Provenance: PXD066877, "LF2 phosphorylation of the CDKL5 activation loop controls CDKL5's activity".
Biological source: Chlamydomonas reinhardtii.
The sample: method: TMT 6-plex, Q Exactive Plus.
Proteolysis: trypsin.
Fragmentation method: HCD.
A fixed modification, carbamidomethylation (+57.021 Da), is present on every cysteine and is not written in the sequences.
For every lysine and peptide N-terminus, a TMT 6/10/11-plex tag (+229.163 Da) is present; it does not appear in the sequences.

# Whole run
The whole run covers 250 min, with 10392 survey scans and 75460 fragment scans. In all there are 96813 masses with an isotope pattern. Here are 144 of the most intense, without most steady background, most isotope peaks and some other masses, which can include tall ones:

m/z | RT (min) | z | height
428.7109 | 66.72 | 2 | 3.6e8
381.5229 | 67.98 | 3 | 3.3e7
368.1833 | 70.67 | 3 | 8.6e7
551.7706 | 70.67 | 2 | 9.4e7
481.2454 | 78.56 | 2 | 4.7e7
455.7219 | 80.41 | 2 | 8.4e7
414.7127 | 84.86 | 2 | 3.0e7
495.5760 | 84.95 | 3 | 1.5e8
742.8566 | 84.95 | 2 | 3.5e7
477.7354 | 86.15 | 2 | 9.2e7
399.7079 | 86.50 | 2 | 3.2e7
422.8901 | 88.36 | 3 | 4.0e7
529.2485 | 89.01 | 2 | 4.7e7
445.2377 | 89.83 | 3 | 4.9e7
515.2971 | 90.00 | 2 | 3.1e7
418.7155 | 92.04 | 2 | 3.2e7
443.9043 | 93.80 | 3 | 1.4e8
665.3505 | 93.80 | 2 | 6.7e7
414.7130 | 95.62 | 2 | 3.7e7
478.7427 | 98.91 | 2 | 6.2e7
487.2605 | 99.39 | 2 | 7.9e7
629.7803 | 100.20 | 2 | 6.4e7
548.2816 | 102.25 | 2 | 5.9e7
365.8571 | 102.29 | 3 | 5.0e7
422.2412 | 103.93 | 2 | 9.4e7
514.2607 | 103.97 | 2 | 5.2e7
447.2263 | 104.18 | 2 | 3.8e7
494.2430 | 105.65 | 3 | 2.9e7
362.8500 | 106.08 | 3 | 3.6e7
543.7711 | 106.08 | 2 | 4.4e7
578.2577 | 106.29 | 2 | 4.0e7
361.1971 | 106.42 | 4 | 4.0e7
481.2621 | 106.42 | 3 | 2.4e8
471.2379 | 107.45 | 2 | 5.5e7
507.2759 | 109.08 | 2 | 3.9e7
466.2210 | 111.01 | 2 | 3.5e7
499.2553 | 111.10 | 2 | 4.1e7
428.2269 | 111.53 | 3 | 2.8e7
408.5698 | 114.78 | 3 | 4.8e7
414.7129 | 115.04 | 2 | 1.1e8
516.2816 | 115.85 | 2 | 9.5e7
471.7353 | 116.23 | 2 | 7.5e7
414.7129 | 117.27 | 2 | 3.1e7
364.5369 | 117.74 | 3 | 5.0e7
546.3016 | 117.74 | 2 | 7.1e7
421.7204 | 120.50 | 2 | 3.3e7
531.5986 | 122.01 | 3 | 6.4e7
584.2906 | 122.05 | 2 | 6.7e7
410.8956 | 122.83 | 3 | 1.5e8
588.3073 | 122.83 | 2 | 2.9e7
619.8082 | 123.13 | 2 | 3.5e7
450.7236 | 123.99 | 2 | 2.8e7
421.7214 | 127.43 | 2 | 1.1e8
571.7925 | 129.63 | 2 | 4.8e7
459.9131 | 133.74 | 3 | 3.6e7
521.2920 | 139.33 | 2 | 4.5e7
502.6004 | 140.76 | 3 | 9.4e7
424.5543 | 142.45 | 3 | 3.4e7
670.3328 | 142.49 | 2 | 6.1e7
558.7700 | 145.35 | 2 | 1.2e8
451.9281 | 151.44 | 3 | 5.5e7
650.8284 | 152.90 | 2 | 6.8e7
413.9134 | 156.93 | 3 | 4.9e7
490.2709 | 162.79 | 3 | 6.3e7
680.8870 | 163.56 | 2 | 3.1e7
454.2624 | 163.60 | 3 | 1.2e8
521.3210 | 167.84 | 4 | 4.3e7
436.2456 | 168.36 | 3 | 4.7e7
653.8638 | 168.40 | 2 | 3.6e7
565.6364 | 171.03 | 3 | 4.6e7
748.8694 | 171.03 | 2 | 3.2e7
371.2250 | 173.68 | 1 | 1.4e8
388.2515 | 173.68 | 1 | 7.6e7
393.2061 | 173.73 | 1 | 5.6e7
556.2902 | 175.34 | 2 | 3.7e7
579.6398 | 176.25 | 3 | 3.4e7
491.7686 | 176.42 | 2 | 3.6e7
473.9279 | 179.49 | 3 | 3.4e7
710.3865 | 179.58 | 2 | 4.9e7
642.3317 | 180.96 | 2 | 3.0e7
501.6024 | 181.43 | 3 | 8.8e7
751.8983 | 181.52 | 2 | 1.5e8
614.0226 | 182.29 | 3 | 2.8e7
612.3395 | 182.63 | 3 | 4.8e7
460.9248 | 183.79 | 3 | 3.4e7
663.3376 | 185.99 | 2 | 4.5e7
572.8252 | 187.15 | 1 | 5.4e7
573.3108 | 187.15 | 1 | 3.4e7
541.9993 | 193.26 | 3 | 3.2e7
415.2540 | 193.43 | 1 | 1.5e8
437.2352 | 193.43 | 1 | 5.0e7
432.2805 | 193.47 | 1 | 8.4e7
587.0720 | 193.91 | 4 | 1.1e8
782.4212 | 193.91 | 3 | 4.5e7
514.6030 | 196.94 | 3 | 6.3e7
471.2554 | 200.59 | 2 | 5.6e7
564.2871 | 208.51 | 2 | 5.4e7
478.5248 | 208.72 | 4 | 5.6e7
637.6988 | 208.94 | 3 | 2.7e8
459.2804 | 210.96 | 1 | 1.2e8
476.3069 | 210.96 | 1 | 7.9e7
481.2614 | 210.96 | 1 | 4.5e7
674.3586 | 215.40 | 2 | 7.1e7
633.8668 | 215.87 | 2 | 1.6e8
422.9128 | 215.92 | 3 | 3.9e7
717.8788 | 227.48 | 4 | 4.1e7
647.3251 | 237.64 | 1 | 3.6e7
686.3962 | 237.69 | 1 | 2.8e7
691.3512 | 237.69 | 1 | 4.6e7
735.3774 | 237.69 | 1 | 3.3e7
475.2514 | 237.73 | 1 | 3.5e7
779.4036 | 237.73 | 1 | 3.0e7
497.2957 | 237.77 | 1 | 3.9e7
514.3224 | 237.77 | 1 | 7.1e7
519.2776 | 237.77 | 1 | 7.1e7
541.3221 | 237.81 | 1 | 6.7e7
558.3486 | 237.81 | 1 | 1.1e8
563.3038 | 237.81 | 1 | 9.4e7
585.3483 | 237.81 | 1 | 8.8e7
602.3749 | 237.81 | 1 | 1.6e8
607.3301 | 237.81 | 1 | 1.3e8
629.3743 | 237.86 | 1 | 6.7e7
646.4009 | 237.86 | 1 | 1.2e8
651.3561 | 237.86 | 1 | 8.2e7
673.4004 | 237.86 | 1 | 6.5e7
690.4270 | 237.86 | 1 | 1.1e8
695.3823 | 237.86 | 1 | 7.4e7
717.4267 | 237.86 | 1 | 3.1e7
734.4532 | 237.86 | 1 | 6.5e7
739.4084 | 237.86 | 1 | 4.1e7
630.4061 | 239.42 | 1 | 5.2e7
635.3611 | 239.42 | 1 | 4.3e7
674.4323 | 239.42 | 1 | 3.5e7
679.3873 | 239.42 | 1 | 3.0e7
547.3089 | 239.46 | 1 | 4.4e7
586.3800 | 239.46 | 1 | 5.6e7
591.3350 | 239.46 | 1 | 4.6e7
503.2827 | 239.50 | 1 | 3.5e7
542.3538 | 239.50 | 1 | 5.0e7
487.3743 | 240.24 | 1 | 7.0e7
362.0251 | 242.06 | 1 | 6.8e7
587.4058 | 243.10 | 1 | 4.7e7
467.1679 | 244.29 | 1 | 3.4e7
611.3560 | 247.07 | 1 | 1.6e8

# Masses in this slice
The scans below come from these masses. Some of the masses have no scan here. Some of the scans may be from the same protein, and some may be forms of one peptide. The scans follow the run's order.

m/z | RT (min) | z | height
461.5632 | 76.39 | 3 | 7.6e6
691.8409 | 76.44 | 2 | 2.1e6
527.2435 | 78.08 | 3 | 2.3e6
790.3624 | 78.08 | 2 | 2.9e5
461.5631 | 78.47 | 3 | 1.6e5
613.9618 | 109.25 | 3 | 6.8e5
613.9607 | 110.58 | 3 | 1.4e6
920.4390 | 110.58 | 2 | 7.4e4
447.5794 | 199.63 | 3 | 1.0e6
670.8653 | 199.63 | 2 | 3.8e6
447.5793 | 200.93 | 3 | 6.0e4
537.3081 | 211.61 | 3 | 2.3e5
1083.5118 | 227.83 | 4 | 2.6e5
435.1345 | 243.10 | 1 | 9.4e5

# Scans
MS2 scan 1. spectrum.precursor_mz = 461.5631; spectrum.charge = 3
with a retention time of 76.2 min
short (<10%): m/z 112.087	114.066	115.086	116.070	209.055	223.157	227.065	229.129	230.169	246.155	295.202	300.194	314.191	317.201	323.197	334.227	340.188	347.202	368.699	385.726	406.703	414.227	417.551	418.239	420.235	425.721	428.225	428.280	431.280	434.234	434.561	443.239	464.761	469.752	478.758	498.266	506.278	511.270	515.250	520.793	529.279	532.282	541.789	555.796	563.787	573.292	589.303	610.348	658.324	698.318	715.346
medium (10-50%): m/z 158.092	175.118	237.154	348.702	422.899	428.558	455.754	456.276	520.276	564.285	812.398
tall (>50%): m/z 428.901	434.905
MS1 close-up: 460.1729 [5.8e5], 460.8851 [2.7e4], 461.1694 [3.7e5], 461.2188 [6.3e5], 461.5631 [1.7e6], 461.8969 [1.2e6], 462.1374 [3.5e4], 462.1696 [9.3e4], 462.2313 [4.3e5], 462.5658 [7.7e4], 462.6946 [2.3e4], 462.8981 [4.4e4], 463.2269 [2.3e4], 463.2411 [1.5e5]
Putative peptide: SRPGS(+79.97)GNATAR
Confidence: 99%
Source protein: Uncharacterized protein (CHLRE_15g636600v5, A0A2K3CWI5)
Explained peaks: 112.087 -> imm(R-NH3), 158.092 -> y1-NH3, 175.118 -> y1, 229.129 -> y2-NH3, 230.169 -> intact tag, 237.154 -> b2^2, 246.155 -> y2, 314.191 -> b4^2, 317.201 -> b1, 347.202 -> y3, 348.702 -> b5-H3PO4^2, 406.703 -> y9-H3PO4^2, 418.239 -> y4, 428.901 -> parent-H3PO4^3, 434.234 -> b7-H3PO4^2, 456.276 -> b2-NH3, 469.752 -> b8-H3PO4^2, 515.250 -> y5-NH3, 520.276 -> b9-H3PO4^2, 532.282 -> y5, 555.796 -> b10-H3PO4^2, 589.303 -> y6, 610.348 -> b4-NH3, 658.324 -> y7-H3PO4, 715.346 -> y8-H3PO4, 812.398 -> y9-H3PO4

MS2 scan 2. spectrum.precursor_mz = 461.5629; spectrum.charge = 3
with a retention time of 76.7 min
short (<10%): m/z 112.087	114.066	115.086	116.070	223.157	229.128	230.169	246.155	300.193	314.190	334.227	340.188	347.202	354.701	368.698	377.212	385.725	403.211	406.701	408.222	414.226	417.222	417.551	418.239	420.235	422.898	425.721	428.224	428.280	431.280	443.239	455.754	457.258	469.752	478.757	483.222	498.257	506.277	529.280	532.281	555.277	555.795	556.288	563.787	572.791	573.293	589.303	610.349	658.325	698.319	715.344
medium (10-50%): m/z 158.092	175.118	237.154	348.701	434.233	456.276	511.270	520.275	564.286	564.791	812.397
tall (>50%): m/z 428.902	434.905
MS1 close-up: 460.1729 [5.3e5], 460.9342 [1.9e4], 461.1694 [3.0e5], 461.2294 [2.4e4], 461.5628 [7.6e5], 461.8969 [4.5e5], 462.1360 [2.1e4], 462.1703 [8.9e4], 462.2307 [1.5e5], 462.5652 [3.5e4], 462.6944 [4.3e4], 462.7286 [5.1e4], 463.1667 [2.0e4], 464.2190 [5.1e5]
Same precursor as scan 1. Recurring here: scan 1's b2^2, b4^2, y1, y2, y3, y4, y5 and y6.
Putative peptide: SRPGS(+79.97)GNATAR
Confidence: 99%
Source protein: Uncharacterized protein (CHLRE_15g636600v5, A0A2K3CWI5)
Explained peaks: 112.087 -> imm(R-NH3), 158.092 -> y1-NH3, 175.118 -> y1, 229.128 -> y2-NH3, 230.169 -> intact tag, 237.154 -> b2^2, 246.155 -> y2, 314.190 -> b4^2, 347.202 -> y3, 348.701 -> b5-H3PO4^2, 377.212 -> b6-H3PO4^2, 406.701 -> y9-H3PO4^2, 418.239 -> y4, 428.902 -> parent-H3PO4^3, 434.233 -> b7-H3PO4^2, 456.276 -> b2-NH3, 469.752 -> b8-H3PO4^2, 483.222 -> b7^2, 520.275 -> b9-H3PO4^2, 532.281 -> y5, 555.795 -> b10-H3PO4^2, 589.303 -> y6, 610.349 -> b4-NH3, 658.325 -> y7-H3PO4, 715.344 -> y8-H3PO4, 812.397 -> y9-H3PO4

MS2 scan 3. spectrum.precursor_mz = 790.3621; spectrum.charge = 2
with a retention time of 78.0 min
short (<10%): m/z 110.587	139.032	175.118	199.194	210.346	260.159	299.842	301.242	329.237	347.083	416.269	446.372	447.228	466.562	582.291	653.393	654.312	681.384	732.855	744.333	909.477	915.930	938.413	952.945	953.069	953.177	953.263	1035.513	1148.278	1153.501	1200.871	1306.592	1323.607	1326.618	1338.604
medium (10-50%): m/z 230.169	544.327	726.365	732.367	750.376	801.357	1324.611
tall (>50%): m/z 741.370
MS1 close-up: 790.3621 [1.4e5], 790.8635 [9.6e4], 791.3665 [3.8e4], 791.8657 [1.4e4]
Putative peptide: VSQHGGGGGS(+79.97)AGSGR
Confidence: 98%
Source protein: Uncharacterized protein (CHLRE_15g636600v5, A0A2K3CWI5)
Explained peaks: 175.118 -> y1, 230.169 -> intact tag, 301.242 -> a1, 329.237 -> b1, 416.269 -> b2, 447.228 -> y5, 544.327 -> b3, 582.291 -> b12-H3PO4^2, 653.393 -> a4, 654.312 -> b14-H3PO4^2, 681.384 -> b4, 741.370 -> parent-H3PO4^2, 744.333 -> y10-H3PO4, 801.357 -> y11-H3PO4, 909.477 -> b8, 938.413 -> y12-H3PO4, 1035.513 -> b10-H3PO4, 1153.501 -> y14-H3PO4

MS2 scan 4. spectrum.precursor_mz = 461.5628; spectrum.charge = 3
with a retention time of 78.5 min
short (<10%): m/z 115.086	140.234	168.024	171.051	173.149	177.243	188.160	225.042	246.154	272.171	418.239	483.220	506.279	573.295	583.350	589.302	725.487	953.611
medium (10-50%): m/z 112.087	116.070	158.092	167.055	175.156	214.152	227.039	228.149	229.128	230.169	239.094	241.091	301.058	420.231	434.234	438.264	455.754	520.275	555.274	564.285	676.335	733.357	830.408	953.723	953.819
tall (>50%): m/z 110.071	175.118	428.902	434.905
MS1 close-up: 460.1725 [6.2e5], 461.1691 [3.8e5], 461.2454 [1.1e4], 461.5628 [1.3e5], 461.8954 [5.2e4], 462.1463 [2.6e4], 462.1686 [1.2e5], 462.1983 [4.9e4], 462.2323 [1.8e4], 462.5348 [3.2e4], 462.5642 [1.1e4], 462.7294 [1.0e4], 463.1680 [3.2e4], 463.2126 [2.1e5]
The same precursor as scan 2, but 2 min later. A modification may sit on another residue here, which would move the fragments between the two sites. Recurring here: that scan's b7^2, y1, y2, y4 and y6.
Putative peptide: S(+79.97)RPGSGNATAR
Confidence: 99%
Source protein: Uncharacterized protein (CHLRE_15g636600v5, A0A2K3CWI5)
Explained peaks: 112.087 -> imm(R-NH3), 158.092 -> y1-NH3, 175.118 -> y1, 228.149 -> b2-H3PO4^2, 229.128 -> y2-NH3, 230.169 -> intact tag, 246.154 -> y2, 418.239 -> y4, 428.902 -> parent-H3PO4^3, 434.234 -> b7-H3PO4^2, 483.220 -> b7^2, 520.275 -> b9-H3PO4^2, 589.302 -> y6, 676.335 -> y7, 733.357 -> y8, 830.408 -> y9

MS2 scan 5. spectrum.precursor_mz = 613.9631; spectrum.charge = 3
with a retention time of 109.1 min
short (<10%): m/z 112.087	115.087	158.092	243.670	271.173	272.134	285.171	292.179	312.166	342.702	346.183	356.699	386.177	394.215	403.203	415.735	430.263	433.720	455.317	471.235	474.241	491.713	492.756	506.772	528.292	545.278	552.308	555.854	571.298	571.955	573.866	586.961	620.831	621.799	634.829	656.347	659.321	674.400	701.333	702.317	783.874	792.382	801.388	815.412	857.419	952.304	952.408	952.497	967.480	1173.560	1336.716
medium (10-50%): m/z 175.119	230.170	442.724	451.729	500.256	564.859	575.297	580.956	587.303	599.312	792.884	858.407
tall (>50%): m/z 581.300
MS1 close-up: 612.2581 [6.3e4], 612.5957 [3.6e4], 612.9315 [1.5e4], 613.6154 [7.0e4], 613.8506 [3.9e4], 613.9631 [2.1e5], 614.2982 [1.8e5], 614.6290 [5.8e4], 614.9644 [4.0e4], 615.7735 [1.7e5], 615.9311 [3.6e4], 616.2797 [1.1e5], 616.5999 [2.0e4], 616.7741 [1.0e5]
Putative peptide: GGS(+79.97)RPSSSGVNAAGGGGR
Confidence: 85%
Alternative assignments: GGSRPSSS(+79.97)GVNAAGGGGR, probability 5%; GGSRPSS(+79.97)SGVNAAGGGGR, probability 5%
Source protein: Uncharacterized protein (CHLRE_15g636600v5, A0A2K3CWI5)
Explained peaks, taking the likeliest candidate: 112.087 -> imm(R-NH3), 158.092 -> y1-NH3, 175.119 -> y1, 230.170 -> intact tag, 272.134 -> y3-NH3, 285.171 -> b4-H3PO4^2, 346.183 -> y4, 386.177 -> y5-NH3, 403.203 -> y5, 442.724 -> y11-H2O^2, 451.729 -> y11^2, 474.241 -> y6, 492.756 -> b9-H3PO4^2, 545.278 -> y7, 581.300 -> parent-H3PO4^3, 599.312 -> b11-H3PO4^2, 634.829 -> b12-H3PO4^2, 659.321 -> y8, 815.412 -> y10, 1173.560 -> y14

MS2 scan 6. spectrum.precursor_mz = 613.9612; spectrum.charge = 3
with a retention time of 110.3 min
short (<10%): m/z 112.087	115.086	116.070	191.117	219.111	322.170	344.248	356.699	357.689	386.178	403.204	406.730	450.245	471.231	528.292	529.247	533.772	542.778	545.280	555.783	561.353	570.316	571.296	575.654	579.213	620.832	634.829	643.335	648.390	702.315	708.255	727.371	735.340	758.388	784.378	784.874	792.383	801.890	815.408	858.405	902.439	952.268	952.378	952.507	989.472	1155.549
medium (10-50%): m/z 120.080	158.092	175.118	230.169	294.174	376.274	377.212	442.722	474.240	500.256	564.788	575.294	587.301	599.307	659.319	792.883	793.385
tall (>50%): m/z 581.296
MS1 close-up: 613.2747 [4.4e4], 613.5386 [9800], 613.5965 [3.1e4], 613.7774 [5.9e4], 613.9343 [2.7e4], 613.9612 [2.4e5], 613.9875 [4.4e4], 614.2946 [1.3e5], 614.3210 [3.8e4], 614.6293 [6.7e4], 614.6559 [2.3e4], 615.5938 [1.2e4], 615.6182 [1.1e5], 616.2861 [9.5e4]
The same precursor as scan 5. A modification may sit on another residue here, which would move the fragments between the two sites. The peaks in common include scan 5's y1, y5, y6, y7, y8 and y10.
Putative peptide: GGSRPS(+79.97)SSGVNAAGGGGR
Confidence: 98%
Source protein: Uncharacterized protein (CHLRE_15g636600v5, A0A2K3CWI5)
Explained peaks: 112.087 -> imm(R-NH3), 158.092 -> y1-NH3, 175.118 -> y1, 230.169 -> intact tag, 294.174 -> b4^2, 377.212 -> b6-H3PO4^2, 386.178 -> y5-NH3, 403.204 -> y5, 442.722 -> y11-H2O^2, 474.240 -> y6, 545.280 -> y7, 570.316 -> b4-NH3, 581.296 -> parent-H3PO4^3, 599.307 -> b11-H3PO4^2, 634.829 -> b12-H3PO4^2, 659.319 -> y8, 727.371 -> b15-H3PO4^2, 758.388 -> y9, 815.408 -> y10, 902.439 -> y11, 989.472 -> y12, 1155.549 -> y14-H3PO4

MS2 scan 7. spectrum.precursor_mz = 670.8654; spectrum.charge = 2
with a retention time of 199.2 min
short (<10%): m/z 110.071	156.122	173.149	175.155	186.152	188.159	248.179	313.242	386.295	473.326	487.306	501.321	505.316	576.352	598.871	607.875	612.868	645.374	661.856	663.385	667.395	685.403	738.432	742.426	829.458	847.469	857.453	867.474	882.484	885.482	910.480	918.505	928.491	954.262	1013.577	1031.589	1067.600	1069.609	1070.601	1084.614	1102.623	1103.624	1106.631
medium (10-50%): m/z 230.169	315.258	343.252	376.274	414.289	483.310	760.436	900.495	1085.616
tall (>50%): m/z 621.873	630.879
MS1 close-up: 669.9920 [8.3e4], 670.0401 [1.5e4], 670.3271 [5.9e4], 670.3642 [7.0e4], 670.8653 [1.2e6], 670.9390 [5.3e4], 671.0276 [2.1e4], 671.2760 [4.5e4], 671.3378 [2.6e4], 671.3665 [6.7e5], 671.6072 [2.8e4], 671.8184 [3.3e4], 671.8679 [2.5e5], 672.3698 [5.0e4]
Putative peptide: LAS(+79.97)PSAEK
Confidence: 99%
Source protein: Uncharacterized protein (CHLRE_15g636600v5, A0A2K3CWI5)
Explained peaks: 230.169 -> intact tag, 315.258 -> a1, 343.252 -> b1, 376.274 -> y1, 386.295 -> a2, 414.289 -> b2, 483.310 -> b3-H3PO4, 487.306 -> y2-H2O, 505.316 -> y2, 576.352 -> y3, 621.873 -> parent-H3PO4^2, 645.374 -> y4-H2O, 661.856 -> parent-H2O^2, 663.385 -> y4, 667.395 -> b5-H3PO4, 738.432 -> b6-H3PO4, 742.426 -> y5-H2O, 760.436 -> y5, 829.458 -> y6-H3PO4, 867.474 -> b7-H3PO4, 900.495 -> y7-H3PO4

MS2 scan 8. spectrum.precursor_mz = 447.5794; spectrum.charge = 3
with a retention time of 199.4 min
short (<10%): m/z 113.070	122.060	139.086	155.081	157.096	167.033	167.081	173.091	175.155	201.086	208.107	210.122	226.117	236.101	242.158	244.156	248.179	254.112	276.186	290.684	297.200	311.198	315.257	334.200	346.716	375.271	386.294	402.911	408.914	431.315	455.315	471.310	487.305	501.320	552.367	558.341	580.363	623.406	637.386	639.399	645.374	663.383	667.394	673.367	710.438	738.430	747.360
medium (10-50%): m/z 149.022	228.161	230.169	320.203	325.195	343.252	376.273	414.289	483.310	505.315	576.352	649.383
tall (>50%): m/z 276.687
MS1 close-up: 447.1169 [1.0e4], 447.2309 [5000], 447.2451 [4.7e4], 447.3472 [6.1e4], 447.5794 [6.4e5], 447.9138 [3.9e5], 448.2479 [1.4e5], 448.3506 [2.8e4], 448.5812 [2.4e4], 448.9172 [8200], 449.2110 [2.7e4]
Same neutral mass as scan 7, in a different charge state and at about the same time. Shared peaks include that scan's b1, b2, y1, y2, y3 and y4.
Putative peptide: LAS(+79.97)PSAEK
Confidence: 99%
Source protein: Uncharacterized protein (CHLRE_15g636600v5, A0A2K3CWI5)
Explained peaks: 173.091 -> internal AE-CO, 201.086 -> internal AE, 230.169 -> intact tag, 244.156 -> y2-H2O^2, 315.257 -> a1, 343.252 -> b1, 376.273 -> y1, 386.294 -> a2, 414.289 -> b2, 483.310 -> b3-H3PO4, 487.305 -> y2-H2O, 505.315 -> y2, 558.341 -> y3-H2O, 576.352 -> y3, 580.363 -> b4-H3PO4, 645.374 -> y4-H2O, 663.383 -> y4, 667.394 -> b5-H3PO4, 738.430 -> b6-H3PO4, 747.360 -> b5-H2O

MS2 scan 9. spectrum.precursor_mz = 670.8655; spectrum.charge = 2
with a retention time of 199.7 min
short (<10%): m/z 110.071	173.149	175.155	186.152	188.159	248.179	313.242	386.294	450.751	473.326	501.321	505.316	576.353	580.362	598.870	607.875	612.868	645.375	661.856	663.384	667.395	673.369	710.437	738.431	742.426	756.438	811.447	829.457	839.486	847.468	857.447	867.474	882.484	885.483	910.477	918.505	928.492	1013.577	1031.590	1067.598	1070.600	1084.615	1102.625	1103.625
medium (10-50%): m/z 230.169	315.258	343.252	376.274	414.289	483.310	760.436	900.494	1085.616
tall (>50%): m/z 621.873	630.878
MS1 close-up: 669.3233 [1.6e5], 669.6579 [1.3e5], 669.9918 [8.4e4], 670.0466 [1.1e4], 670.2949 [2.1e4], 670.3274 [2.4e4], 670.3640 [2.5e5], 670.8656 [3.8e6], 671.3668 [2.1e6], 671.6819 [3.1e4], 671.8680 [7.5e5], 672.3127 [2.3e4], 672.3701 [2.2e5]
The same neutral mass as scan 8, in a different charge state and at about the same time. Recurring here: scan 8's b1, b2, y1, y2, y3 and y4.
Putative peptide: LAS(+79.97)PSAEK
Confidence: 99%
Source protein: Uncharacterized protein (CHLRE_15g636600v5, A0A2K3CWI5)
Explained peaks: 230.169 -> intact tag, 315.258 -> a1, 343.252 -> b1, 376.274 -> y1, 386.294 -> a2, 414.289 -> b2, 450.751 -> y7-H3PO4^2, 483.310 -> b3-H3PO4, 505.316 -> y2, 576.353 -> y3, 580.362 -> b4-H3PO4, 621.873 -> parent-H3PO4^2, 645.375 -> y4-H2O, 661.856 -> parent-H2O^2, 663.384 -> y4, 667.395 -> b5-H3PO4, 738.431 -> b6-H3PO4, 742.426 -> y5-H2O, 760.436 -> y5, 829.457 -> y6-H3PO4, 867.474 -> b7-H3PO4, 900.494 -> y7-H3PO4

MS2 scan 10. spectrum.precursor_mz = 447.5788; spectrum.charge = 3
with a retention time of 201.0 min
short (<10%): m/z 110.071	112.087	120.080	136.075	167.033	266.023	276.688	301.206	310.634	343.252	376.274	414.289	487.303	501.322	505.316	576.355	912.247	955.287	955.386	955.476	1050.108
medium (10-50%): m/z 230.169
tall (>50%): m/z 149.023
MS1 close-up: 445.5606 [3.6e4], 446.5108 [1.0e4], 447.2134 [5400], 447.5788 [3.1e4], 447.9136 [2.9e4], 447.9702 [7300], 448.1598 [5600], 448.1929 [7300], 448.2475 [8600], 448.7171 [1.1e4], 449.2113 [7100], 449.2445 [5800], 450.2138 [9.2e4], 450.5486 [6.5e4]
The same neutral mass as scan 7, in a different charge state, but 2 min later. A modification may sit on another residue here, which would move the fragments between the two sites. Recurring here: that scan's b1, b2, y1, y2 and y3.
Putative peptide: LASPS(+79.97)AEK
Confidence: 80%
Alternative assignments: LAS(+79.97)PSAEK, probability 10%
Source protein: Uncharacterized protein (CHLRE_15g636600v5, A0A2K3CWI5)
Explained peaks, taking the likeliest candidate: 230.169 -> intact tag, 343.252 -> b1, 376.274 -> y1, 414.289 -> b2, 487.303 -> y2-H2O, 501.322 -> b3, 505.316 -> y2, 576.355 -> y3

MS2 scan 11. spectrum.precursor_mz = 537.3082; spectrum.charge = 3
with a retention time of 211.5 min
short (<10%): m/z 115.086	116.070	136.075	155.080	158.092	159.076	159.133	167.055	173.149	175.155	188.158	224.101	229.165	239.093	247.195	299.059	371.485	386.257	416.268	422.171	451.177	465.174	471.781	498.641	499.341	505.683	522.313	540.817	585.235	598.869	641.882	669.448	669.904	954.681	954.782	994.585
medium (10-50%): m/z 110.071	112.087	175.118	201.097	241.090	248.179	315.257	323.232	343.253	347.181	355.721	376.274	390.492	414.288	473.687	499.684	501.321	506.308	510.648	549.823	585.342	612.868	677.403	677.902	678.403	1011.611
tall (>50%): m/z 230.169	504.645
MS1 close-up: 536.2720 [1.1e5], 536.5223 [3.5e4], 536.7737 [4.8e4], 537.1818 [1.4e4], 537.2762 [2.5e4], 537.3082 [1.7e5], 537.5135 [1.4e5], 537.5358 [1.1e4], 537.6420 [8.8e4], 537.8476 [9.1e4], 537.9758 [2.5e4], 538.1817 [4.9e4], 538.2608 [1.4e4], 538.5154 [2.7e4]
Putative peptide: LASPS(+79.97)AEKLR
Confidence: 98%
Source protein: Uncharacterized protein (CHLRE_15g636600v5, A0A2K3CWI5)
Explained peaks: 112.087 -> imm(R-NH3), 158.092 -> y1-NH3, 175.118 -> y1, 230.169 -> intact tag, 315.257 -> a1, 323.232 -> y3^2, 343.253 -> b1, 414.288 -> b2, 501.321 -> b3, 504.645 -> parent-H3PO4^3, 506.308 -> y7-H3PO4^2, 549.823 -> y8-H3PO4^2, 585.342 -> y9-H3PO4^2, 612.868 -> b8-H3PO4^2, 1011.611 -> y7-H3PO4

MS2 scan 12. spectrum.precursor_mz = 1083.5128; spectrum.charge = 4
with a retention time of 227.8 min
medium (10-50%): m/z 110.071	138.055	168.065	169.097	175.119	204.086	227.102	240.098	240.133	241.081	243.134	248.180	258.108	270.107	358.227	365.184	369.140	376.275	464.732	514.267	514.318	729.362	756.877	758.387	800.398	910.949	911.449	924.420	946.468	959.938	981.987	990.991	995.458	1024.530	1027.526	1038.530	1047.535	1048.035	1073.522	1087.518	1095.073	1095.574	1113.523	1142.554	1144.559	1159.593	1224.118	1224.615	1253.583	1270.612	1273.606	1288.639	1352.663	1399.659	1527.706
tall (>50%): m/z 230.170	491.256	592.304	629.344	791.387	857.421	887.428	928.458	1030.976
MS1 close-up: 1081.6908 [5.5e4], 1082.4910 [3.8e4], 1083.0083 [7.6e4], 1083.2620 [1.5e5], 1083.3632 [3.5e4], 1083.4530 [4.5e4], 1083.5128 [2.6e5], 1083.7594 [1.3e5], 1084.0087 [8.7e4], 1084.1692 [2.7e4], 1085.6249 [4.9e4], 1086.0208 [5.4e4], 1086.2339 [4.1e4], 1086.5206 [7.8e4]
Putative peptide: GAGVDEEPEGSVRS(+79.97)PAAAALLEEQEQEQDVAGAHTGSATR selected as M+2
Confidence: 95%
Source protein: Uncharacterized protein (CHLRE_15g636600v5, A0A2K3CWI5)
Explained peaks: 110.071 -> imm(H), 169.097 -> internal PA, 175.119 -> y1, 227.102 -> internal EP, 230.170 -> intact tag, 240.098 -> internal EQ-H2O, 240.133 -> internal PAA, 243.134 -> internal LE, 258.108 -> internal EQ, 358.227 -> b2, 365.184 -> y7^2, 464.732 -> y10^2, 491.256 -> y5, 514.267 -> y11^2, 514.318 -> b4, 592.304 -> y6, 629.344 -> b5, 729.362 -> y7, 756.877 -> b13^2, 758.387 -> b6, 791.387 -> b14-H3PO4^2, 800.398 -> y8, 857.421 -> y9, 887.428 -> b7, 910.949 -> b17-H3PO4^2, 911.449 -> b17-H3PO4^2 M+1, 924.420 -> b16^2, 928.458 -> y10, 946.468 -> b18-H3PO4^2, 959.938 -> b17^2, 981.987 -> b19-H3PO4^2, 995.458 -> b18^2, 1027.526 -> y11, 1030.976 -> b19^2, 1038.530 -> b20-H3PO4^2, 1087.518 -> b20^2, 1095.073 -> b21-H3PO4^2, 1095.574 -> b21-H3PO4^2 M+1, 1113.523 -> b9, 1142.554 -> y12, 1159.593 -> b22-H3PO4^2, 1224.118 -> b23-H3PO4^2, 1224.615 -> b23-H3PO4^2 M+1, 1253.583 -> y13-NH3, 1270.612 -> y13, 1352.663 -> b25-H3PO4^2, 1399.659 -> y14, 1527.706 -> y15

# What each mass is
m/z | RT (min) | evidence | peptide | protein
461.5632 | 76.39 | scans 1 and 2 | SRPGS(+79.97)GNATAR | Uncharacterized protein (A0A2K3CWI5)
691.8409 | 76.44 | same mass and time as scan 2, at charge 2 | SRPGS(+79.97)GNATAR | Uncharacterized protein (A0A2K3CWI5)
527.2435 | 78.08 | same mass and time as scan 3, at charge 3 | VSQHGGGGGS(+79.97)AGSGR | Uncharacterized protein (A0A2K3CWI5)
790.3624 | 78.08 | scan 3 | VSQHGGGGGS(+79.97)AGSGR | Uncharacterized protein (A0A2K3CWI5)
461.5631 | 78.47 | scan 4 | S(+79.97)RPGSGNATAR | Uncharacterized protein (A0A2K3CWI5)
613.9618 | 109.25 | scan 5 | GGS(+79.97)RPSSSGVNAAGGGGR (site uncertain) | Uncharacterized protein (A0A2K3CWI5)
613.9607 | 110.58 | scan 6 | GGSRPS(+79.97)SSGVNAAGGGGR | Uncharacterized protein (A0A2K3CWI5)
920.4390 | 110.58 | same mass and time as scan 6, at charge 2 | GGSRPS(+79.97)SSGVNAAGGGGR | Uncharacterized protein (A0A2K3CWI5)
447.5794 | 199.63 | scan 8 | LAS(+79.97)PSAEK | Uncharacterized protein (A0A2K3CWI5)
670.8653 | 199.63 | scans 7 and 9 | LAS(+79.97)PSAEK | Uncharacterized protein (A0A2K3CWI5)
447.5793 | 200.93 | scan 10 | LASPS(+79.97)AEK (site uncertain) | Uncharacterized protein (A0A2K3CWI5)
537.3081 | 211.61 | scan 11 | LASPS(+79.97)AEKLR | Uncharacterized protein (A0A2K3CWI5)
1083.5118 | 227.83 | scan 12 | GAGVDEEPEGSVRS(+79.97)PAAAALLEEQEQEQDVAGAHTGSATR selected as M+2 | Uncharacterized protein (A0A2K3CWI5)
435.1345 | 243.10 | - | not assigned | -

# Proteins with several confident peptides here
- Scans 1, 2, 3, 4, 5, 6, 7, 8, 9, 10, 11 and 12: 6 peptides of Uncharacterized protein (CHLRE_15g636600v5, A0A2K3CWI5). These scans cover residues 125-164, 338-366, 460-469 and 559-573 of its 2652 residues.